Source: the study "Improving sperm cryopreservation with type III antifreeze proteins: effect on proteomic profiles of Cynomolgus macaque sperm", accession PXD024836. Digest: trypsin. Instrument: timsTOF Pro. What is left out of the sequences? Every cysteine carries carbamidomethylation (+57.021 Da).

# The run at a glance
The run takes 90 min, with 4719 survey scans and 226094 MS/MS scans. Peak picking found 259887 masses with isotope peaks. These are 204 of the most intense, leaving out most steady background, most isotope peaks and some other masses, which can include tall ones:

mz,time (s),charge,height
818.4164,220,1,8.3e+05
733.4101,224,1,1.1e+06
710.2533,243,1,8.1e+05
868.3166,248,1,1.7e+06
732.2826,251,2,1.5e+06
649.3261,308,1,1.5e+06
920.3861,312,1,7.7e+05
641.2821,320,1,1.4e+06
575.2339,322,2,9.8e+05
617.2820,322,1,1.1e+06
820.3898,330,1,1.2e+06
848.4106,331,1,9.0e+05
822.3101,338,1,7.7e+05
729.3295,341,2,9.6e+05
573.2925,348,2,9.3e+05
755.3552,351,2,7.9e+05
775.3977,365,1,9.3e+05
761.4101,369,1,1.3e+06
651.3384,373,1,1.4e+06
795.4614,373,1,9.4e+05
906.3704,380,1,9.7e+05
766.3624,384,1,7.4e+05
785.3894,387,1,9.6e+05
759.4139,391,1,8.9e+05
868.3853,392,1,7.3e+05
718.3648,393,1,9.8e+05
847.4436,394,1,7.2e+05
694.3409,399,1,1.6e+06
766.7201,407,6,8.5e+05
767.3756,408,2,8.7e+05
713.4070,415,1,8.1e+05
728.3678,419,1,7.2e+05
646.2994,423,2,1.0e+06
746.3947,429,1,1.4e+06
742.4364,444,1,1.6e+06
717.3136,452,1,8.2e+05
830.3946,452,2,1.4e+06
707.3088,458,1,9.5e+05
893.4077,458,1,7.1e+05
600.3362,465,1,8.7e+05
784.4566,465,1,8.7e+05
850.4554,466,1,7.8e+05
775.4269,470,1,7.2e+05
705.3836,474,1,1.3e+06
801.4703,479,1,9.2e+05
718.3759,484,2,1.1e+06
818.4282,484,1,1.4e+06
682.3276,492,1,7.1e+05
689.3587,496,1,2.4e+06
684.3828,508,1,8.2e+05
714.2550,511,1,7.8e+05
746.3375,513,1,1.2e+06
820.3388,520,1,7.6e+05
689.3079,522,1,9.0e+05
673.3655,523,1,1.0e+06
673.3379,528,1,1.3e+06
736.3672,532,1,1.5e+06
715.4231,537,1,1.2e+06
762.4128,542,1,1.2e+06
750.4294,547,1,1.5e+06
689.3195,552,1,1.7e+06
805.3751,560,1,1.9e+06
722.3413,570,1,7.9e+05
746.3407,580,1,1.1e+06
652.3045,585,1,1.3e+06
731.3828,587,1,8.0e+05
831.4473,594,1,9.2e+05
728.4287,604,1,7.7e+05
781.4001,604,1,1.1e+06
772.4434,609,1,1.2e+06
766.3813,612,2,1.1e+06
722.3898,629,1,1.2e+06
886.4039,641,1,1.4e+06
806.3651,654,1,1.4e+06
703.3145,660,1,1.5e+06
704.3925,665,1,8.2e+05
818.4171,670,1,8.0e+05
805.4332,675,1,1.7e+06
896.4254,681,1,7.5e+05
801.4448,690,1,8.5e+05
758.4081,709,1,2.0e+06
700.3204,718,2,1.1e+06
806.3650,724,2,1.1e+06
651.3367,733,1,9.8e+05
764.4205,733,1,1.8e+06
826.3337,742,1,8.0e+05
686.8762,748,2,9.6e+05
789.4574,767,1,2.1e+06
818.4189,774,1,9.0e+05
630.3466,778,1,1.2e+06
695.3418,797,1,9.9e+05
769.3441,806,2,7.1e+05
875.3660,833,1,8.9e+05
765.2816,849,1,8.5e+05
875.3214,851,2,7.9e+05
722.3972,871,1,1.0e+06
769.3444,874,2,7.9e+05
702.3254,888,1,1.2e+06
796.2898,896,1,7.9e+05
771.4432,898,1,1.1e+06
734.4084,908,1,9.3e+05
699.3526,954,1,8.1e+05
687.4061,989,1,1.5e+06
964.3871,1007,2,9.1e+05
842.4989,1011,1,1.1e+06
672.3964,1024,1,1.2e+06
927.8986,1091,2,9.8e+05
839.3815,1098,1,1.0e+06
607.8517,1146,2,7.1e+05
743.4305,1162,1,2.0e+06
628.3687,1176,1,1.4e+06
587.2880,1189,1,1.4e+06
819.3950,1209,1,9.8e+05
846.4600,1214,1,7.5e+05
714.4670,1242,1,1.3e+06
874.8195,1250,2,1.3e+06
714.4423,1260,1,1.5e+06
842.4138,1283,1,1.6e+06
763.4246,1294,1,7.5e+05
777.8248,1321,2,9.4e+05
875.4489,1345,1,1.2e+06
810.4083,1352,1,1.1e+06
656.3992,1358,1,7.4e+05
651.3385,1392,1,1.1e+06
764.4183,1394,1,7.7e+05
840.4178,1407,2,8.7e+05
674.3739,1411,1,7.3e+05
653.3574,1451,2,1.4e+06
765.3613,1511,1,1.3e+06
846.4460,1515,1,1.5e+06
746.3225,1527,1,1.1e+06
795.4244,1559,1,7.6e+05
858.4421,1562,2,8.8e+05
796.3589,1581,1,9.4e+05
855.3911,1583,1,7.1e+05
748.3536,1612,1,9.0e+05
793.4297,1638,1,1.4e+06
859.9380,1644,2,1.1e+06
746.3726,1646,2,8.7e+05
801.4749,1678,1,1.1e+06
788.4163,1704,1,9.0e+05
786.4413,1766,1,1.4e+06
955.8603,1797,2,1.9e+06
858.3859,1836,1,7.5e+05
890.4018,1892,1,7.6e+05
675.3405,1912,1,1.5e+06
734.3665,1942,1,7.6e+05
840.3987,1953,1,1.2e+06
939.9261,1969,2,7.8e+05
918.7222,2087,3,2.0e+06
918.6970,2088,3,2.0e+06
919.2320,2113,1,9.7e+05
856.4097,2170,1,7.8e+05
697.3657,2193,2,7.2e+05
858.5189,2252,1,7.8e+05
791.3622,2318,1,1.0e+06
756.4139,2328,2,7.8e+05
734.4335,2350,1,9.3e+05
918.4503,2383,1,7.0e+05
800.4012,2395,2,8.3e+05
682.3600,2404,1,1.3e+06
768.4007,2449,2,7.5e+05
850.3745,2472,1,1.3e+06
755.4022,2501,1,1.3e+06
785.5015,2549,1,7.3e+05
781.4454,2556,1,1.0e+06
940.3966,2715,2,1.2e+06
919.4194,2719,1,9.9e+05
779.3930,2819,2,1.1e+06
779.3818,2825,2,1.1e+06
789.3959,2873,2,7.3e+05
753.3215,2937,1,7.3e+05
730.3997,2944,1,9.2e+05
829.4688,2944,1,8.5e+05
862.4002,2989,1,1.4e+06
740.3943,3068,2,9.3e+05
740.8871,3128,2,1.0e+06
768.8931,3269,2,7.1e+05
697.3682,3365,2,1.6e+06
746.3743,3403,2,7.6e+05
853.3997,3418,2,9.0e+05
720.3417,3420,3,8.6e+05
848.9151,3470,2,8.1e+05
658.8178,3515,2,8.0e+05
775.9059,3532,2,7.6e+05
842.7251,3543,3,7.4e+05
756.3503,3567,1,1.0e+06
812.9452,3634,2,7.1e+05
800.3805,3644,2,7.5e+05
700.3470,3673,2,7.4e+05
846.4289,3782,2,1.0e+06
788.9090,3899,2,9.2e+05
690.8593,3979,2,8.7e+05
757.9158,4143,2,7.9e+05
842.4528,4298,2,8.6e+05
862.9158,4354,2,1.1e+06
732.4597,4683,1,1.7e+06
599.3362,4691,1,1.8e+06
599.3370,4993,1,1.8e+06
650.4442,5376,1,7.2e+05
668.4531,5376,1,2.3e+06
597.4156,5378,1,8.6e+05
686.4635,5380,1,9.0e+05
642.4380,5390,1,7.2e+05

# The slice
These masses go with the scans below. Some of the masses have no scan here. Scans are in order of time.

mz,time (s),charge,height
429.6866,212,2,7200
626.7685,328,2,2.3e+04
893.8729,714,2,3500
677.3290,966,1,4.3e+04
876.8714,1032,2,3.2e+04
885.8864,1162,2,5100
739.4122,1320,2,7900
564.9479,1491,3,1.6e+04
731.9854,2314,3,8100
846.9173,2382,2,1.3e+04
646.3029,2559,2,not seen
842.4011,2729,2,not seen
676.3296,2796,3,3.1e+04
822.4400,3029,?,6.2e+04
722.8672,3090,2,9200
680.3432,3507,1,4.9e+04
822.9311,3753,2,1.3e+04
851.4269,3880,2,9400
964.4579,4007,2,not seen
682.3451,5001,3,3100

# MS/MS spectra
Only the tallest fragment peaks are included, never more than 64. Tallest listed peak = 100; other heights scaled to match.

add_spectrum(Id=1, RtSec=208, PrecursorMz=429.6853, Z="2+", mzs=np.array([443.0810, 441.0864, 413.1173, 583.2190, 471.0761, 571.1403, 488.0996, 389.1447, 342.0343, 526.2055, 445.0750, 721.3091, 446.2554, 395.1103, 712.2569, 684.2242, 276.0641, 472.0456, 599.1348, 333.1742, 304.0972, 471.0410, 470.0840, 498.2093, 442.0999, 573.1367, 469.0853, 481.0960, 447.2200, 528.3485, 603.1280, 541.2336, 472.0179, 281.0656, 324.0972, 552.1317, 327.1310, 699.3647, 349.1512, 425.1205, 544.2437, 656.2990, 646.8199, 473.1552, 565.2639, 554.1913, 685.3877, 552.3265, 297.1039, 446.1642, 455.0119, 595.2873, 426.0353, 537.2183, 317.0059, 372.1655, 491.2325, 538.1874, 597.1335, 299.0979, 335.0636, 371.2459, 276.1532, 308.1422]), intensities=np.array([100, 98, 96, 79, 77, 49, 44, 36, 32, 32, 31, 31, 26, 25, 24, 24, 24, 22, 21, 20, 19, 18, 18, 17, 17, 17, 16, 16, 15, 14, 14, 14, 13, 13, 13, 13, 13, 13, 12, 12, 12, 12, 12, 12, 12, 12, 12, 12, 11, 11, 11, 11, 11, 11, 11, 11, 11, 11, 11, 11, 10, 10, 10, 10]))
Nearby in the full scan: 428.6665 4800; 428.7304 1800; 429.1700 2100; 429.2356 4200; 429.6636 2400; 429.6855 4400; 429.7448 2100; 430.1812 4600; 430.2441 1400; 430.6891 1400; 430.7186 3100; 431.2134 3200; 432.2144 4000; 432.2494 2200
Identified fragments: y2 (276.1532) | y3 (333.1742) | internal CDL (389.1447) | b3-H2O (395.1103) | b3 (413.1173) | internal CDLG (446.1642) | y4 (446.2554) | a4 (498.2093) | b4 (526.2055) | y5-NH3 (544.2437) | b5 (583.2190) | b6 (712.2569) | y6 (721.3091)
Potential peptides:
1) HCDLGEK (prob. 0.90)

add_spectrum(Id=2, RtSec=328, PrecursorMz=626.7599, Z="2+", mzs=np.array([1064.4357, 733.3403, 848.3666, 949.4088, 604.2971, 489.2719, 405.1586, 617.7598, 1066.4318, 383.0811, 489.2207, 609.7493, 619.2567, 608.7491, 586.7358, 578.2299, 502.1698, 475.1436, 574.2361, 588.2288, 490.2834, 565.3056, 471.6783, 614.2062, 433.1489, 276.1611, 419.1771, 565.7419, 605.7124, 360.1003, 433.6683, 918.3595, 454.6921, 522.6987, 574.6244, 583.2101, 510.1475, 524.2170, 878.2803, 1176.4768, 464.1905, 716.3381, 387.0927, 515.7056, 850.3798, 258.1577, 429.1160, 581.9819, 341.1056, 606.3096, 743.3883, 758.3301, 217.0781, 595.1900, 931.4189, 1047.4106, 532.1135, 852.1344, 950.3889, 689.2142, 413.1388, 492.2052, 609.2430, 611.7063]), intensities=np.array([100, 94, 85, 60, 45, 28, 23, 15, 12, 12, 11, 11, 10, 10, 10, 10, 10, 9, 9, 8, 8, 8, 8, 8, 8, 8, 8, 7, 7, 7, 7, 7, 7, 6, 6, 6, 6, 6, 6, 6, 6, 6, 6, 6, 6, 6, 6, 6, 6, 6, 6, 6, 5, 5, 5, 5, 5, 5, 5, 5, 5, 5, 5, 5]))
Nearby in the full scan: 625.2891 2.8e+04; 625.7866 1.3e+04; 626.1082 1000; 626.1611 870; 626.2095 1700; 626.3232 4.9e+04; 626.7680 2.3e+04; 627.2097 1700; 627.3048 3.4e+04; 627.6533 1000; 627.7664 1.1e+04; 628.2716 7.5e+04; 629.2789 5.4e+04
Identified fragments: internal TD (217.0781) | y2 (276.1611) | internal DED (360.1003) | b4 (405.1586) | internal TDTD (433.1489) | y4 (489.2719) | b5-H2O (502.1698) | y10-H2O²⁺ (574.2361) | y5 (604.2971) | precursor-H2O²⁺ (617.7598) | y6 (733.3403) | y7 (848.3666) | b8 (878.2803) | y8 (949.4088) | y9-NH3 (1047.4106) | y9 (1064.4357)
Potential peptides:
1) STDTDEDNVTR (prob. 0.99)

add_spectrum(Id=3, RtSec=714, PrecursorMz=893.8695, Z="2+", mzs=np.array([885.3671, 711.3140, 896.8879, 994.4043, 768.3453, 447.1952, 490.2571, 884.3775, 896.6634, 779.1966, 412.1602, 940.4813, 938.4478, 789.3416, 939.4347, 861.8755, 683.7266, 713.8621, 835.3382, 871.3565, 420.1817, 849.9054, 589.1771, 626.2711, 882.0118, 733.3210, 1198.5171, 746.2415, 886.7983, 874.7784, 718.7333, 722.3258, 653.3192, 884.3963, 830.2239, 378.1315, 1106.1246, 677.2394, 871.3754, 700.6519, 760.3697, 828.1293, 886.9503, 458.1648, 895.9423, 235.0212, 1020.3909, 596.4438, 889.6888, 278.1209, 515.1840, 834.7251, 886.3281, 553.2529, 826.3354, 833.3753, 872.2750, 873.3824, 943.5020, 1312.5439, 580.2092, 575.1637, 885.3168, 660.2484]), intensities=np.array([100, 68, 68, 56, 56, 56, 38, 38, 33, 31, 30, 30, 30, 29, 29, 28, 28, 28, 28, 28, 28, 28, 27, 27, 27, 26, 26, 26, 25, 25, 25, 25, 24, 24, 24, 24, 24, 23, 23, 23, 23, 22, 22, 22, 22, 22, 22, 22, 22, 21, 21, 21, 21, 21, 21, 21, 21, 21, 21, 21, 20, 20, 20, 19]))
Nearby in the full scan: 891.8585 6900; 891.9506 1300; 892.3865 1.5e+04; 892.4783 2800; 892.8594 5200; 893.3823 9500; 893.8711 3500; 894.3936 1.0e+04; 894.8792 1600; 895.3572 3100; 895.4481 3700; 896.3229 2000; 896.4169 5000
Identified fragments: b4-NH3 (458.1648) | y4 (490.2571) | y5 (653.3192) | y6 (768.3453) | precursor-CH4SO²⁺ (861.8755) | precursor-NH3²⁺ (885.3671) | y8 (938.4478) | y12 (1312.5439)
Potential peptides:
1) NM[+15.9949]NVN[+0.9840]SGDGIDYSQQK (prob. 0.35)
2) none of these (prob. 0.65)

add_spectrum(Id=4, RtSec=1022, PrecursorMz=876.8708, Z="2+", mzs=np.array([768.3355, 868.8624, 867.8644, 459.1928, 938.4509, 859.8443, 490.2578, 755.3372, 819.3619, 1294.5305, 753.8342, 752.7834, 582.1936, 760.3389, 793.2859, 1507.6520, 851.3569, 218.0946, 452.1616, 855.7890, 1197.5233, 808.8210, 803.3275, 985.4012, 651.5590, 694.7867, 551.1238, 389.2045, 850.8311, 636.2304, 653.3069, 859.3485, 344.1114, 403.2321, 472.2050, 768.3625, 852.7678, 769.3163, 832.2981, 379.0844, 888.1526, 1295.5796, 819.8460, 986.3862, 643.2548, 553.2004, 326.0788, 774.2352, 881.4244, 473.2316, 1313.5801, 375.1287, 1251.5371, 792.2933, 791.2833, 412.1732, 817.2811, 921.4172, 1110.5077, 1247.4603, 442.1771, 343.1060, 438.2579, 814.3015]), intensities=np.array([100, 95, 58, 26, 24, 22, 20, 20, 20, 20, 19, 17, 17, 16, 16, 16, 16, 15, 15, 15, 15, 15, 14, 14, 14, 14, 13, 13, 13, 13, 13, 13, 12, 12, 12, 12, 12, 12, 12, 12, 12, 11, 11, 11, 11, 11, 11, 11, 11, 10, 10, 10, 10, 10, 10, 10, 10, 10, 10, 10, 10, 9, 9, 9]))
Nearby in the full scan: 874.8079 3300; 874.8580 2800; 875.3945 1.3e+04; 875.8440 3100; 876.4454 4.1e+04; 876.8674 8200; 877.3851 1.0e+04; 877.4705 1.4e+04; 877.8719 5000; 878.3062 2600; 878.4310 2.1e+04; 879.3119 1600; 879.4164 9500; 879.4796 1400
Identified fragments: a2 (218.0946) | b3-NH3 (326.0788) | b3 (343.1060) | y3 (403.2321) | b4 (442.1771) | y4-NH3 (473.2316) | y4 (490.2578) | b6 (643.2548) | y6 (768.3625) | y15²⁺ (819.8460) | precursor-H2O²⁺ (867.8644) | y7 (881.4244) | y8-NH3 (921.4172) | y8 (938.4509) | b10 (985.4012) | y10 (1110.5077) | y11 (1197.5233) | y12-NH3 (1294.5305) | y14 (1507.6520)
Potential peptides:
1) NMN[-17.0265]VNSGDGIDYSQQK (prob. 0.35)
2) NMNVN[-17.0265]SGDGIDYSQQK (prob. 0.30)
3) N[-17.0265]MNVNSGDGIDYSQQK (prob. 0.10)
4) none of these (prob. 0.25)

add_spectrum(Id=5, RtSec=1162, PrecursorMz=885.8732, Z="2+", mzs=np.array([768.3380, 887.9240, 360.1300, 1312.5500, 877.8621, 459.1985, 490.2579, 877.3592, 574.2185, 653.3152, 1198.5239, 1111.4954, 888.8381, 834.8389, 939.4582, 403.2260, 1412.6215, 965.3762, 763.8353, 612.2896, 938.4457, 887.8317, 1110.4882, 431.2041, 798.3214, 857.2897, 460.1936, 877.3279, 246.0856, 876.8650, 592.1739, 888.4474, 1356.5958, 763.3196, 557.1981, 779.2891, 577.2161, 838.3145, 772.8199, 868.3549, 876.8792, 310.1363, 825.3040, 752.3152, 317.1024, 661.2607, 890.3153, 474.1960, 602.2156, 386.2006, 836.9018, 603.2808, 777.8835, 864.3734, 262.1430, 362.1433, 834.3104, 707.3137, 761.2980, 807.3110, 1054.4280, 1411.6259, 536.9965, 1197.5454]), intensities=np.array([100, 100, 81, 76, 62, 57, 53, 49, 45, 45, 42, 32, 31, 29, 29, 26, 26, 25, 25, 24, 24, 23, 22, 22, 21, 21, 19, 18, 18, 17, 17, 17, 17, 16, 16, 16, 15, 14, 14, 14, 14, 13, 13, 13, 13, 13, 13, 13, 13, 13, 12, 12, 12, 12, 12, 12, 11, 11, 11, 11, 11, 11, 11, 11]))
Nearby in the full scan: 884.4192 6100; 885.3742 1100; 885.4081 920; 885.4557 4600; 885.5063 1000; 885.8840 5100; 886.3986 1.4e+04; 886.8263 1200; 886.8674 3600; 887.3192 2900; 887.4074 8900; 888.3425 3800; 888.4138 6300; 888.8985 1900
Identified fragments: b2 (246.0856) | b3 (360.1300) | y3-NH3 (386.2006) | y3 (403.2260) | a4 (431.2041) | b4 (459.1985) | y4 (490.2579) | b5-NH3 (557.1981) | b5 (574.2185) | y5 (653.3152) | b6 (661.2607) | y14²⁺ (763.3196) | y6 (768.3380) | precursor-H2O²⁺ (876.8792) | precursor-NH3²⁺ (877.3592) | precursor-NH3²⁺ iso1 (877.8621) | b9 (890.3153) | y8 (938.4457) | y10 (1110.4882) | y11 (1197.5454) | y12 (1312.5500) | y13 (1411.6259)
Potential peptides:
1) NMNVN[+0.9840]SGDGIDYSQQK (prob. 0.99)

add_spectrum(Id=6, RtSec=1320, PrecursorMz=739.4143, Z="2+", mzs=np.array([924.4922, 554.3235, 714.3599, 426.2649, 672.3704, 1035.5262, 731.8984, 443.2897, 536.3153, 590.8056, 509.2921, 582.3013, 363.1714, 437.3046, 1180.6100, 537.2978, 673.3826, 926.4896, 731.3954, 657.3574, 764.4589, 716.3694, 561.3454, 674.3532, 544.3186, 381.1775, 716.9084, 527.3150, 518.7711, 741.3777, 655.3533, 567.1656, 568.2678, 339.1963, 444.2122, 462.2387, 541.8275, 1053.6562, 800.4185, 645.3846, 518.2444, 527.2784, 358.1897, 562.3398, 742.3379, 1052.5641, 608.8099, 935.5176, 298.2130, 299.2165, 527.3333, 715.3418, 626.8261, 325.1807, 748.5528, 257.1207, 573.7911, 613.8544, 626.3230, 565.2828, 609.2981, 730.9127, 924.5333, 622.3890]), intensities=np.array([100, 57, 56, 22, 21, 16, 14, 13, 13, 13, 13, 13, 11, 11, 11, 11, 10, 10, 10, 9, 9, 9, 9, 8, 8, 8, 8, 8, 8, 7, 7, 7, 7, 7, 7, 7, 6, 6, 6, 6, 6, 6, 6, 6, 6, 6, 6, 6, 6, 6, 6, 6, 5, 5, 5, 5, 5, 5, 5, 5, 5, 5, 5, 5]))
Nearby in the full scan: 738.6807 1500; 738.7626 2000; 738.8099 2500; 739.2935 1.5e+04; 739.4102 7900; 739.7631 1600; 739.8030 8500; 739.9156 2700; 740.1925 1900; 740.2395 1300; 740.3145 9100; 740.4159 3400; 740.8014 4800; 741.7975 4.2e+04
Identified fragments: internal QQ (257.1207) | b3 (298.2130) | internal QPL (339.1963) | y3-H2O (363.1714) | y3 (381.1775) | b4 (426.2649) | internal PVHQ (462.2387) | y4 (518.2444) | b5-H2O (536.3153) | b5-NH3 (537.2978) | internal PLPVH (544.3186) | b5 (554.3235) | y10-NH3²⁺ (582.3013) | y10²⁺ (590.8056) | y11²⁺ (626.3230) | y11²⁺ iso1 (626.8261) | internal PLPVHQ (672.3704) | y12-NH3²⁺ (674.3532) | y6 (714.3599) | precursor-NH3²⁺ (730.9127) | b7 (764.4589) | y8 (924.4922) | y9-NH3 (1035.5262) | y9 (1052.5641) | y10 (1180.6100)
Potential peptides:
1) LLAQQPLPVHQPH (prob. 0.99)

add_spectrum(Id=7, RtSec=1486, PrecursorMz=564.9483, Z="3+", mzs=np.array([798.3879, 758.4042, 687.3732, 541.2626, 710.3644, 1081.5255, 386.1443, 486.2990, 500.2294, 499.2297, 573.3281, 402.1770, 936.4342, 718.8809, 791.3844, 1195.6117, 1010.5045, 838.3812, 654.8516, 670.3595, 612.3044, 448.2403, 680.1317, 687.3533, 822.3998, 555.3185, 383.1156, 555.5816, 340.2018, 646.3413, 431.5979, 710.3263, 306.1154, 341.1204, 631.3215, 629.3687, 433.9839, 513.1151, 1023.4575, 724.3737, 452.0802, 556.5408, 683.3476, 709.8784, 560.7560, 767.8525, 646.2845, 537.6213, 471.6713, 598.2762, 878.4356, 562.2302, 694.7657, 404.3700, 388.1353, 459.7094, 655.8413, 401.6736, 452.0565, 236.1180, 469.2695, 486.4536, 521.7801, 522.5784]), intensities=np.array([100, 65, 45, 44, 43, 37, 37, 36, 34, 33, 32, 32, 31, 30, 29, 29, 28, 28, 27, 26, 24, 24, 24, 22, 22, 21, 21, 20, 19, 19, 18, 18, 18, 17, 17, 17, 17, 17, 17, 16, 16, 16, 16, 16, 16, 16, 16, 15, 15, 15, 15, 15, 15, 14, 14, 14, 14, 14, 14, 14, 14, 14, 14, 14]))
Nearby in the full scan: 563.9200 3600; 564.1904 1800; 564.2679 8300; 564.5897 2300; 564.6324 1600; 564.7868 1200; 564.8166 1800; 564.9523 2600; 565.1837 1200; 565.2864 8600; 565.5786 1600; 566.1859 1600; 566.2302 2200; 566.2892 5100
Identified fragments: b3 (386.1443) | internal CQL (402.1770) | y8²⁺ (448.2403) | b8-NH3²⁺ (459.7094) | y4-NH3 (469.2695) | y4 (486.2990) | b4 (499.2297) | y10²⁺ (541.2626) | y5-H2O (555.3185) | b10²⁺ (560.7560) | y5 (573.3281) | b5 (612.3044) | b6 (683.3476) | y6 (687.3732) | y13-NH3²⁺ (709.8784) | y7 (758.4042) | b7 (798.3879) | y8-NH3 (878.4356) | y9 (1010.5045) | y10 (1081.5255)
Potential peptides:
1) PCQLLADHANSPNKK (prob. 0.99)

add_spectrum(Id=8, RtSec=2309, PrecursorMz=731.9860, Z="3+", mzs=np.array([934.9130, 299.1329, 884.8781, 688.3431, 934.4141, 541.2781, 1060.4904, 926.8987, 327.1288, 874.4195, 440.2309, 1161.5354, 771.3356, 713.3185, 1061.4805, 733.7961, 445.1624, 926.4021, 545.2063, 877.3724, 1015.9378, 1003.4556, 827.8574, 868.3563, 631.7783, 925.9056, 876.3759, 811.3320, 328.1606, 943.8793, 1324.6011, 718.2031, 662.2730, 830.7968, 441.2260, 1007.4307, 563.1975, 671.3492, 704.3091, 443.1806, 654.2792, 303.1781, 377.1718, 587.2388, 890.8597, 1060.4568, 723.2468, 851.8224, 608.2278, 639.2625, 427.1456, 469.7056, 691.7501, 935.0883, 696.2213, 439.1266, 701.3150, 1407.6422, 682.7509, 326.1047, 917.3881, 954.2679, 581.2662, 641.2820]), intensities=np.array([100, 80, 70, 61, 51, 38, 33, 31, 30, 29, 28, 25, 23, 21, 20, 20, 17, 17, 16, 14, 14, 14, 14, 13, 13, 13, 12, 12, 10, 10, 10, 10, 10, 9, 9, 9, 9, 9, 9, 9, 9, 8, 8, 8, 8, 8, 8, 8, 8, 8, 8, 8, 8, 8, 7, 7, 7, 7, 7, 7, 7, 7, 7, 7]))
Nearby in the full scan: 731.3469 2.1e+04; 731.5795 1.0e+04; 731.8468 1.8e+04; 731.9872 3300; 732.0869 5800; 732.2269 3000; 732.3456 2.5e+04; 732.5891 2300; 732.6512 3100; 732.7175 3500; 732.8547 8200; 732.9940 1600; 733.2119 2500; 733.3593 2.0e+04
Identified fragments: a2 (299.1329) | y2 (303.1781) | b2 (327.1288) | y3 (440.2309) | internal VNND (443.1806) | internal NNDT (445.1624) | y4 (541.2781) | y9²⁺ (581.2662) | b5 (654.2792) | y5 (688.3431) | y11-H2O²⁺ (704.3091) | y11²⁺ (713.3185) | y13²⁺ (827.8574) | y6 (874.4195) | y14-NH3²⁺ (876.3759) | y14²⁺ (884.8781) | y15-NH3²⁺ (925.9056) | y15-NH3²⁺ iso1 (926.4021) | y15-NH3²⁺ iso2 (926.8987) | y15²⁺ (934.4141) | y15²⁺ iso1 (934.9130) | y7 (1003.4556) | y16-NH3²⁺ (1007.4307) | y16²⁺ (1015.9378) | y8 (1060.4904) | y9 (1161.5354) | y10 (1324.6011) | y11-H2O (1407.6422)
Potential peptides:
1) YYVNNDTYTGEWFTHQR (prob. 0.99)

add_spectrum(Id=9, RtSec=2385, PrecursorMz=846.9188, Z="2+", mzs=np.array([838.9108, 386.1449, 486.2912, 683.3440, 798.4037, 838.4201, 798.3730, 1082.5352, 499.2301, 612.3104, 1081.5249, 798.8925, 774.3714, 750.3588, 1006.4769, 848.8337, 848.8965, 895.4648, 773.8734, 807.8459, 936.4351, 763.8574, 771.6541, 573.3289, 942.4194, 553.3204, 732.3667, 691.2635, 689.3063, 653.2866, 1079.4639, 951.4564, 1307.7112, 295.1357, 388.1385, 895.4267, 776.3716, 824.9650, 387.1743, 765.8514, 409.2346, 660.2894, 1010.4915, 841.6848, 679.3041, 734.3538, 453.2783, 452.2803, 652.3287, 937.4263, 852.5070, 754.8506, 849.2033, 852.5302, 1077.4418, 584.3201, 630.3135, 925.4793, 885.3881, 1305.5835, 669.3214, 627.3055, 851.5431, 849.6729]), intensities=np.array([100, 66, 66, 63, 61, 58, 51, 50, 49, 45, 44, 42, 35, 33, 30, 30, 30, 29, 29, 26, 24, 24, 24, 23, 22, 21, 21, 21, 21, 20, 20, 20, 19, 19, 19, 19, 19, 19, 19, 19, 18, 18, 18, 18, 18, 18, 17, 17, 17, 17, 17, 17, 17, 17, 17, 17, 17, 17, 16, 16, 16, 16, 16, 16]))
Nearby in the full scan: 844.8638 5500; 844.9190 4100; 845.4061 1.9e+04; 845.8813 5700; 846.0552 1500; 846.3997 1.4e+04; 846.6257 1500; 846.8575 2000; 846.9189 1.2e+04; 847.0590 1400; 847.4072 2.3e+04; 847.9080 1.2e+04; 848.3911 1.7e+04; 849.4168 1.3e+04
Same neutral mass as scan 7, in a different charge state, but 15 min later. The peaks in common include that scan's b4, b5, b6, b7, y4, y5, y9 and y10.
Identified fragments: b3 (386.1449) | y4 (486.2912) | b4 (499.2301) | y5 (573.3289) | a5 (584.3201) | b5 (612.3104) | b6 (683.3440) | b14²⁺ (773.8734) | b14²⁺ iso1 (774.3714) | b7 (798.3730) | y14²⁺ (798.4037) | y8 (895.4648) | b9 (1006.4769) | y9 (1010.4915) | y10 (1081.5249) | y10 iso1 (1082.5352)
Potential peptides:
1) PCQLLADHANSPNKK (prob. 0.99)

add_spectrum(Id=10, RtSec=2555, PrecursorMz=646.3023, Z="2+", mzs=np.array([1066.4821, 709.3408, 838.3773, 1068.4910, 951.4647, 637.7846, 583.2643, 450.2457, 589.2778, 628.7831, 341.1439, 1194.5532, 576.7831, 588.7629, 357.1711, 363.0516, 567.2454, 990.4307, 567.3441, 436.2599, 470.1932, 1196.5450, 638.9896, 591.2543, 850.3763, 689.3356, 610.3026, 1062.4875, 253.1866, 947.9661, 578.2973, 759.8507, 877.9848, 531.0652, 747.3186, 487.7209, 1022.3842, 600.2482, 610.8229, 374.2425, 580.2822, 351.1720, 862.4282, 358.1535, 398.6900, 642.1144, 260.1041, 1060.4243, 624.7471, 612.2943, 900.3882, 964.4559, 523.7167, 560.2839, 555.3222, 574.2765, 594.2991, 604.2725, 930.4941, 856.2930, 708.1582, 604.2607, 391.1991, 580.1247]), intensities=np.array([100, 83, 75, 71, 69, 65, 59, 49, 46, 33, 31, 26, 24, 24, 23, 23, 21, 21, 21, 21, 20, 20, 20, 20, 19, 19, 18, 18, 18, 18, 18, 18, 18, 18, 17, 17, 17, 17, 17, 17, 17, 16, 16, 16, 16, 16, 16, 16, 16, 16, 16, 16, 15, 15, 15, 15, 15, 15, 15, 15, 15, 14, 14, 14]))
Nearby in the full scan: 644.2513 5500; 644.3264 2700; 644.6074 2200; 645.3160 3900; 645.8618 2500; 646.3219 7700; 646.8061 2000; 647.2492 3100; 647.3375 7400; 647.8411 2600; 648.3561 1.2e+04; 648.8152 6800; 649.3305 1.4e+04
Identified fragments: b3 (341.1439) | internal QDL (357.1711) | y3 (450.2457) | y4 (578.2973) | b5 (583.2643) | y9-H2O²⁺ (588.7629) | y9-NH3²⁺ (589.2778) | precursor-NH3²⁺ (637.7846) | y5 (709.3408) | y6 (838.3773) | y7 (951.4647) | y8 (1066.4821) | y9 (1194.5532)
Potential peptides:
1) PQDLEMQFQR (prob. 0.99)

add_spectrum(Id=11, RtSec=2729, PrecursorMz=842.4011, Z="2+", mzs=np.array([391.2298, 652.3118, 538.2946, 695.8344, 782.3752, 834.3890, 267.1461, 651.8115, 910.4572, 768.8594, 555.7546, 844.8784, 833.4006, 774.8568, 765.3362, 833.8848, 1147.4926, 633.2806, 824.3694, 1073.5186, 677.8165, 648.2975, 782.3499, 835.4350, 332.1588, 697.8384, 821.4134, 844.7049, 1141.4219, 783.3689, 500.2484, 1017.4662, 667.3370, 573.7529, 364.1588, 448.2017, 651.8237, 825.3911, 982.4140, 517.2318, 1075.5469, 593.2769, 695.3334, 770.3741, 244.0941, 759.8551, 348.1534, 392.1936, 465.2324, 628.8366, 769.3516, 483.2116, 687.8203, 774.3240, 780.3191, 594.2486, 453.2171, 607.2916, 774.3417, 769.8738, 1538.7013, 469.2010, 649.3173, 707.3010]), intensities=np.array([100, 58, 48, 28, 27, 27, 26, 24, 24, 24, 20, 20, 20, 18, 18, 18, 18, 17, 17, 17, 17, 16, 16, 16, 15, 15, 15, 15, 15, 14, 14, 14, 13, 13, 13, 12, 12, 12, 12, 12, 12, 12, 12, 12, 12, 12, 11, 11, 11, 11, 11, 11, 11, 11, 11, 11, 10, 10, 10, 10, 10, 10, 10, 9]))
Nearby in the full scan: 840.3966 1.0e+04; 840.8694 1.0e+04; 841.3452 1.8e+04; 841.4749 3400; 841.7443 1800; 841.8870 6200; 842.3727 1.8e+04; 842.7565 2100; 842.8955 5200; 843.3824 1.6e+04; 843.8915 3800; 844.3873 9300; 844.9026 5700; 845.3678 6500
Identified fragments: a2 (267.1461) | b3-H2O (364.1588) | y3 (391.2298) | internal FPF (392.1936) | b4 (483.2116) | y4 (538.2946) | b9²⁺ (573.7529) | b5-H2O (593.2769) | b5-NH3 (594.2486) | y5-H2O (649.3173) | y10²⁺ (651.8237) | y5 (667.3370) | y11²⁺ (695.3334) | y12-H2O²⁺ (759.8551) | y6-NH3 (765.3362) | y12²⁺ (768.8594) | b12²⁺ (769.3516) | b6 (774.3417) | y6 (782.3752) | precursor-H2O²⁺ (833.4006) | precursor-NH3²⁺ (833.8848) | precursor-NH3²⁺ iso1 (834.3890) | y7 (910.4572) | b8 (1017.4662) | y8 (1073.5186)
Potential peptides:
1) FFSTQYKDEFPFK (prob. 0.99)

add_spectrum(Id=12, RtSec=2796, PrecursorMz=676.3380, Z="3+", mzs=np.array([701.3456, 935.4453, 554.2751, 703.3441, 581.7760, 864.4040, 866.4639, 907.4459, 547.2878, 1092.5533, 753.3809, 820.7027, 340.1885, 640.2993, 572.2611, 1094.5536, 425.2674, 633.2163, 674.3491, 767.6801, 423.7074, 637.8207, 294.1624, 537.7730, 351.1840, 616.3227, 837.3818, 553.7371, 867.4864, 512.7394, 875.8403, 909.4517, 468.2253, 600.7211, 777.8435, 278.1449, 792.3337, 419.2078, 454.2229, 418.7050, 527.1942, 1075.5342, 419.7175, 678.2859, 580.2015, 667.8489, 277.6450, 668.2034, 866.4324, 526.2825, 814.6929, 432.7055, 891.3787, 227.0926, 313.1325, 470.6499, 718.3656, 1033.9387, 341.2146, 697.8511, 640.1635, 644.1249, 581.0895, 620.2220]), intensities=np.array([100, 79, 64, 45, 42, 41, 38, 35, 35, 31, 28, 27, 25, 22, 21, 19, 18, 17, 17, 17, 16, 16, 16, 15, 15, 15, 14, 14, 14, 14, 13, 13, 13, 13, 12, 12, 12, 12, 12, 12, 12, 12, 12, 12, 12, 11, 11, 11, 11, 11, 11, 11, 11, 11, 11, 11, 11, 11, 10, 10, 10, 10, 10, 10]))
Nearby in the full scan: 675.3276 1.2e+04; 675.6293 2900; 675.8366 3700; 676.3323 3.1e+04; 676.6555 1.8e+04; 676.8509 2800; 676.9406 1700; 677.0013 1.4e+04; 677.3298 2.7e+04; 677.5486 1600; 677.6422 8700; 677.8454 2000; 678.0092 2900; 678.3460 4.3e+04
Identified fragments: no ion series assigned
Potential peptides: no confident match

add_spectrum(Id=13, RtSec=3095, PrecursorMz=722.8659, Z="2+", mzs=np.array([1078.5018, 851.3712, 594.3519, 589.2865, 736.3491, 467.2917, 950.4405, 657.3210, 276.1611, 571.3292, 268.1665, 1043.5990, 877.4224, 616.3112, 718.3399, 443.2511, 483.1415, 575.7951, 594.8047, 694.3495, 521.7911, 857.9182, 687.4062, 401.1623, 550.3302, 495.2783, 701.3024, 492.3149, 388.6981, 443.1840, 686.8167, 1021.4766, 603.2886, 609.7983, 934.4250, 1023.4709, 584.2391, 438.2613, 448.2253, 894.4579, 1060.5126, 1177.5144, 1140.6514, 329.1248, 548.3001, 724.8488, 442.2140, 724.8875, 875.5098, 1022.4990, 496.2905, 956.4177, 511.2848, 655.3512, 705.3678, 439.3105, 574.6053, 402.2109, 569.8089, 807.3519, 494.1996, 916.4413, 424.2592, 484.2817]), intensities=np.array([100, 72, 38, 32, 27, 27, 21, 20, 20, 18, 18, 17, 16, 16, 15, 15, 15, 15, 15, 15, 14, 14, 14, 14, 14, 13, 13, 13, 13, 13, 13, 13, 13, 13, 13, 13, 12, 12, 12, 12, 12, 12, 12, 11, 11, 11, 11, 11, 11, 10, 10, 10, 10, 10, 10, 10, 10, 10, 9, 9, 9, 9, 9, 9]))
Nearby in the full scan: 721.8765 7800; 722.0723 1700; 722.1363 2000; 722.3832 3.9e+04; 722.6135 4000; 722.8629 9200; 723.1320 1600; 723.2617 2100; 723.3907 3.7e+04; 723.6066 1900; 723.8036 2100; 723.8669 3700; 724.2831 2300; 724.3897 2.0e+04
Identified fragments: b3 (268.1665) | y2 (276.1611) | a6 (467.2917) | b6 (495.2783) | y12²⁺ (589.2865) | b7 (594.3519) | y14²⁺ (694.3495) | y7-H2O (718.3399) | y7 (736.3491) | y8 (851.3712) | b10-NH3 (877.4224) | b10 (894.4579) | y9 (950.4405) | y10 (1021.4766) | y11 (1078.5018)
Potential peptides:
1) GPLVGAVDQGTSSTR (prob. 0.99)

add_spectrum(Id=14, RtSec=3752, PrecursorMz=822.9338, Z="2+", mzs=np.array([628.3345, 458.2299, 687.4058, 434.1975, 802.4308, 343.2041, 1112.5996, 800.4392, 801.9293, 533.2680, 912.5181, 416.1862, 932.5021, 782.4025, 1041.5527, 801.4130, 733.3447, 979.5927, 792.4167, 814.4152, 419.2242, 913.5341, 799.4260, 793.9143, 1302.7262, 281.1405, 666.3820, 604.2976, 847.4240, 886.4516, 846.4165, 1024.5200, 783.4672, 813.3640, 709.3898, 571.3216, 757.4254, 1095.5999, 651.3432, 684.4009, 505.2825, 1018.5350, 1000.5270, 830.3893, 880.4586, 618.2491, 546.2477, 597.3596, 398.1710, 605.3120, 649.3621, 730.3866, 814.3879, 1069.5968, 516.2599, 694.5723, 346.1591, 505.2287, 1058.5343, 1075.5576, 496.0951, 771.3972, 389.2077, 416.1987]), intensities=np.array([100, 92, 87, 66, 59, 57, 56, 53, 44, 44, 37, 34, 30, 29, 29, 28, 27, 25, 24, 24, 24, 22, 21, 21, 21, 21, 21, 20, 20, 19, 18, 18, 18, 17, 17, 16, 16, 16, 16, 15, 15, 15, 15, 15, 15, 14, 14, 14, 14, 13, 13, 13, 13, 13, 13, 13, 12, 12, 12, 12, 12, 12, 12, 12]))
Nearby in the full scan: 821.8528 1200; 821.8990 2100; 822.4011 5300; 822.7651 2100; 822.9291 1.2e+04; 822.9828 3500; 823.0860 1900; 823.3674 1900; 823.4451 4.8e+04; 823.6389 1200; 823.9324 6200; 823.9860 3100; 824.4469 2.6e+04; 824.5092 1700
Identified fragments: y3 (343.2041) | b4-H2O (416.1862) | internal TFVA (419.2242) | b4 (434.1975) | y4 (458.2299) | b5 (533.2680) | y5 (571.3216) | b6 (604.2976) | y6 (628.3345) | y13²⁺ (730.3866) | b7 (733.3447) | y7-NH3 (782.4025) | y7 (799.4260) | precursor-NH3²⁺ (814.4152) | b8 (846.4165) | b8 iso1 (847.4240) | y8 (912.5181) | y9-NH3 (1024.5200) | y9 (1041.5527) | y10 (1112.5996)
Potential peptides:
1) ANTFVAELK[+43.0058]GLDPAR (prob. 0.90)

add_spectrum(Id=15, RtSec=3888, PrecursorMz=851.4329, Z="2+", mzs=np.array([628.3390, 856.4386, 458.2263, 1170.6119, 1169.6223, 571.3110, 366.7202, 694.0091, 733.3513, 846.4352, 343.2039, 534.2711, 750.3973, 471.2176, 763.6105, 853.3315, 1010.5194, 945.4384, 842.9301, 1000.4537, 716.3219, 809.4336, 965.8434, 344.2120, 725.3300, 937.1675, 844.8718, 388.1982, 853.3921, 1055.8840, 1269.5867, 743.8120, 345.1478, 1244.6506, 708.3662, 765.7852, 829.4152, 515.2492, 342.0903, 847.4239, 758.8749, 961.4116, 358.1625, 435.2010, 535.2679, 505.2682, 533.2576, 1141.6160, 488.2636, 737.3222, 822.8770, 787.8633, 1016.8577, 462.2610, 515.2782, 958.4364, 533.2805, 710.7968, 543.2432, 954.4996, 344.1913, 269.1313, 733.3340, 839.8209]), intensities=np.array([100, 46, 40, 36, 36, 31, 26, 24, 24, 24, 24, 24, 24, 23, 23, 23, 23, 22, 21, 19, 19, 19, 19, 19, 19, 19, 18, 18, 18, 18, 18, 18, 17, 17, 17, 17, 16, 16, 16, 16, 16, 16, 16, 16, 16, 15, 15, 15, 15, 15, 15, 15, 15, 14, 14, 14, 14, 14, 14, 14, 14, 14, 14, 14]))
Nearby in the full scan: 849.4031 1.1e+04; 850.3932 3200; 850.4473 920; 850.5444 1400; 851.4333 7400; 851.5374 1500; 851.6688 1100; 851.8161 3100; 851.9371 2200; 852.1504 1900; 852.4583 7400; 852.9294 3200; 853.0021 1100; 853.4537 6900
Against scan 14, the neutral mass is about 57.00 Da heavier. The peaks in common include that scan's b5, b7, b8, y3, y5 and y6. Moved by the same mass: scan 14's y7 to 856.4386, y10 to 1169.6223.
Identified fragments: y3 (343.2039) | b5 (533.2805) | y5 (571.3110) | y6 (628.3390) | y12²⁺ (708.3662) | b7-NH3 (716.3219) | b7 (733.3513) | y13-NH3²⁺ (750.3973) | b8-NH3 (829.4152) | precursor-NH3²⁺ (842.9301) | b8 (846.4352) | y7 (856.4386) | y10 (1169.6223) | b11 (1244.6506)
Potential peptides:
1) ANTFVAELK[+100.0160]GLDPAR (prob. 0.90)

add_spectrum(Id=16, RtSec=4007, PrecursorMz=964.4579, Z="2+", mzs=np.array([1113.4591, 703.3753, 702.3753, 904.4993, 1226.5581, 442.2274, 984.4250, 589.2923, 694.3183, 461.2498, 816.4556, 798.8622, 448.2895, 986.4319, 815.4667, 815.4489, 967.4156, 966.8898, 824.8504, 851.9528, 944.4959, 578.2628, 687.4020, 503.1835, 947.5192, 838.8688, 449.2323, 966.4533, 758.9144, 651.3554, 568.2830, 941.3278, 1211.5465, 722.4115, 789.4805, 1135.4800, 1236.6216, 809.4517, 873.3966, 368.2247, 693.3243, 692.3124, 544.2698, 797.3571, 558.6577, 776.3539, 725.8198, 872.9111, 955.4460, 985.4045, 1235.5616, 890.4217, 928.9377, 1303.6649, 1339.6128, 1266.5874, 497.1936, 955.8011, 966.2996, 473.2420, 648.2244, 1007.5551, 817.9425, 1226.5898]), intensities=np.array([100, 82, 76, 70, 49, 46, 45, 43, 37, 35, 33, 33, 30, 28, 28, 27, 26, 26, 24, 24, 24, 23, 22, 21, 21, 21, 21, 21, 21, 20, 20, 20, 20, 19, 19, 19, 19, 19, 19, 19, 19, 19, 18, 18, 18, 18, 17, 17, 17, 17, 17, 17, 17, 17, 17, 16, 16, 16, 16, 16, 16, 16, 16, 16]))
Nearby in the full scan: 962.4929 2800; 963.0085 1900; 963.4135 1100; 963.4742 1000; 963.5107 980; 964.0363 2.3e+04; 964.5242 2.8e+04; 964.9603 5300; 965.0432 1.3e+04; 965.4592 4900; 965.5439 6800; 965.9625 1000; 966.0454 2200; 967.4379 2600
Identified fragments: y4 (449.2323) | y5 (578.2628) | b5 (589.2923) | y6 (692.3124) | b6 (702.3753) | y12-H2O²⁺ (725.8198) | y13²⁺ (798.8622) | b7 (815.4667) | y15²⁺ (928.9377) | b8 (944.4959) | precursor-H2O²⁺ (955.4460) | y8 (984.4250) | y9 (1113.4591) | y10 (1226.5581) | b10 (1236.6216) | y11 (1339.6128)
Potential peptides:
1) ALFQEILEEYNESNTK (prob. 0.99)

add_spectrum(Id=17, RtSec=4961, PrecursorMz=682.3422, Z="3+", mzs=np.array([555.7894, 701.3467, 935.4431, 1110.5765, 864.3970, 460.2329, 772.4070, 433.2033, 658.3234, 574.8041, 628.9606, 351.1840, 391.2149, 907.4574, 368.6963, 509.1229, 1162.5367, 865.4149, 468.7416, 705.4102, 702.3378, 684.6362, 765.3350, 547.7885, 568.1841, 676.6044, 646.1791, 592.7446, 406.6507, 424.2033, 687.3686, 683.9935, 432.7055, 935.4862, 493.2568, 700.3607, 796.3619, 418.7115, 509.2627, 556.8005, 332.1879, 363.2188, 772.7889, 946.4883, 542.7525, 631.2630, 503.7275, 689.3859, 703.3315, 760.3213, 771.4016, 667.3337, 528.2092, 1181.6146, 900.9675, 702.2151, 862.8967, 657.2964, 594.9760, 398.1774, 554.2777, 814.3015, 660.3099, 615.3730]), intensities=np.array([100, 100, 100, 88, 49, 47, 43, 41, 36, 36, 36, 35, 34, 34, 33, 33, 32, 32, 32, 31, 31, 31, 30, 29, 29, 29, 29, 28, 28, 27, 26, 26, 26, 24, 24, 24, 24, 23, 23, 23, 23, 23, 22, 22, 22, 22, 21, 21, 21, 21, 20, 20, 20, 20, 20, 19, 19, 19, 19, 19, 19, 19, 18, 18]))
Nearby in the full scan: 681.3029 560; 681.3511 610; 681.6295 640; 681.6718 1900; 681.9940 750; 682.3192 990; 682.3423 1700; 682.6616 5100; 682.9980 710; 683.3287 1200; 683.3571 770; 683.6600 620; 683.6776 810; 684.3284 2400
Identified fragments: y3 (332.1879) | b5²⁺ (351.1840) | a3 (363.2188) | b3 (391.2149) | internal HPY (398.1774) | b6-NH3²⁺ (424.2033) | b6²⁺ (432.7055) | b4 (554.2777) | y9²⁺ (555.7894) | y5 (658.3234) | b5 (701.3467) | y6 (771.4016) | b6 (864.3970) | b7 (935.4431) | y9 (1110.5765) | y10 (1181.6146)
Potential peptides:
1) RHPYFYAPELLYYANK (prob. 0.99)

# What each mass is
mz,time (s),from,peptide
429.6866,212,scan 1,HCDLGEK
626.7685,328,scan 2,STDTDEDNVTR
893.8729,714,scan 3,NM[+15.9949]NVN[+0.9840]SGDGIDYSQQK (only a guess)
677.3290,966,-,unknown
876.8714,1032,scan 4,NMN[-17.0265]VNSGDGIDYSQQK (only a guess)
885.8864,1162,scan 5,NMNVN[+0.9840]SGDGIDYSQQK
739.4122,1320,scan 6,LLAQQPLPVHQPH
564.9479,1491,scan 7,PCQLLADHANSPNKK
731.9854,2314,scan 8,YYVNNDTYTGEWFTHQR
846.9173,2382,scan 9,PCQLLADHANSPNKK
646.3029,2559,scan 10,PQDLEMQFQR
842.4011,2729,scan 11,FFSTQYKDEFPFK
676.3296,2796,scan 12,unknown
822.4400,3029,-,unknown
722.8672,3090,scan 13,GPLVGAVDQGTSSTR
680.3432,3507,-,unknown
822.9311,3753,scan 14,ANTFVAELK[+43.0058]GLDPAR
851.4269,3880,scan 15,ANTFVAELK[+100.0160]GLDPAR
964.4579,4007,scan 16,ALFQEILEEYNESNTK
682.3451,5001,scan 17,RHPYFYAPELLYYANK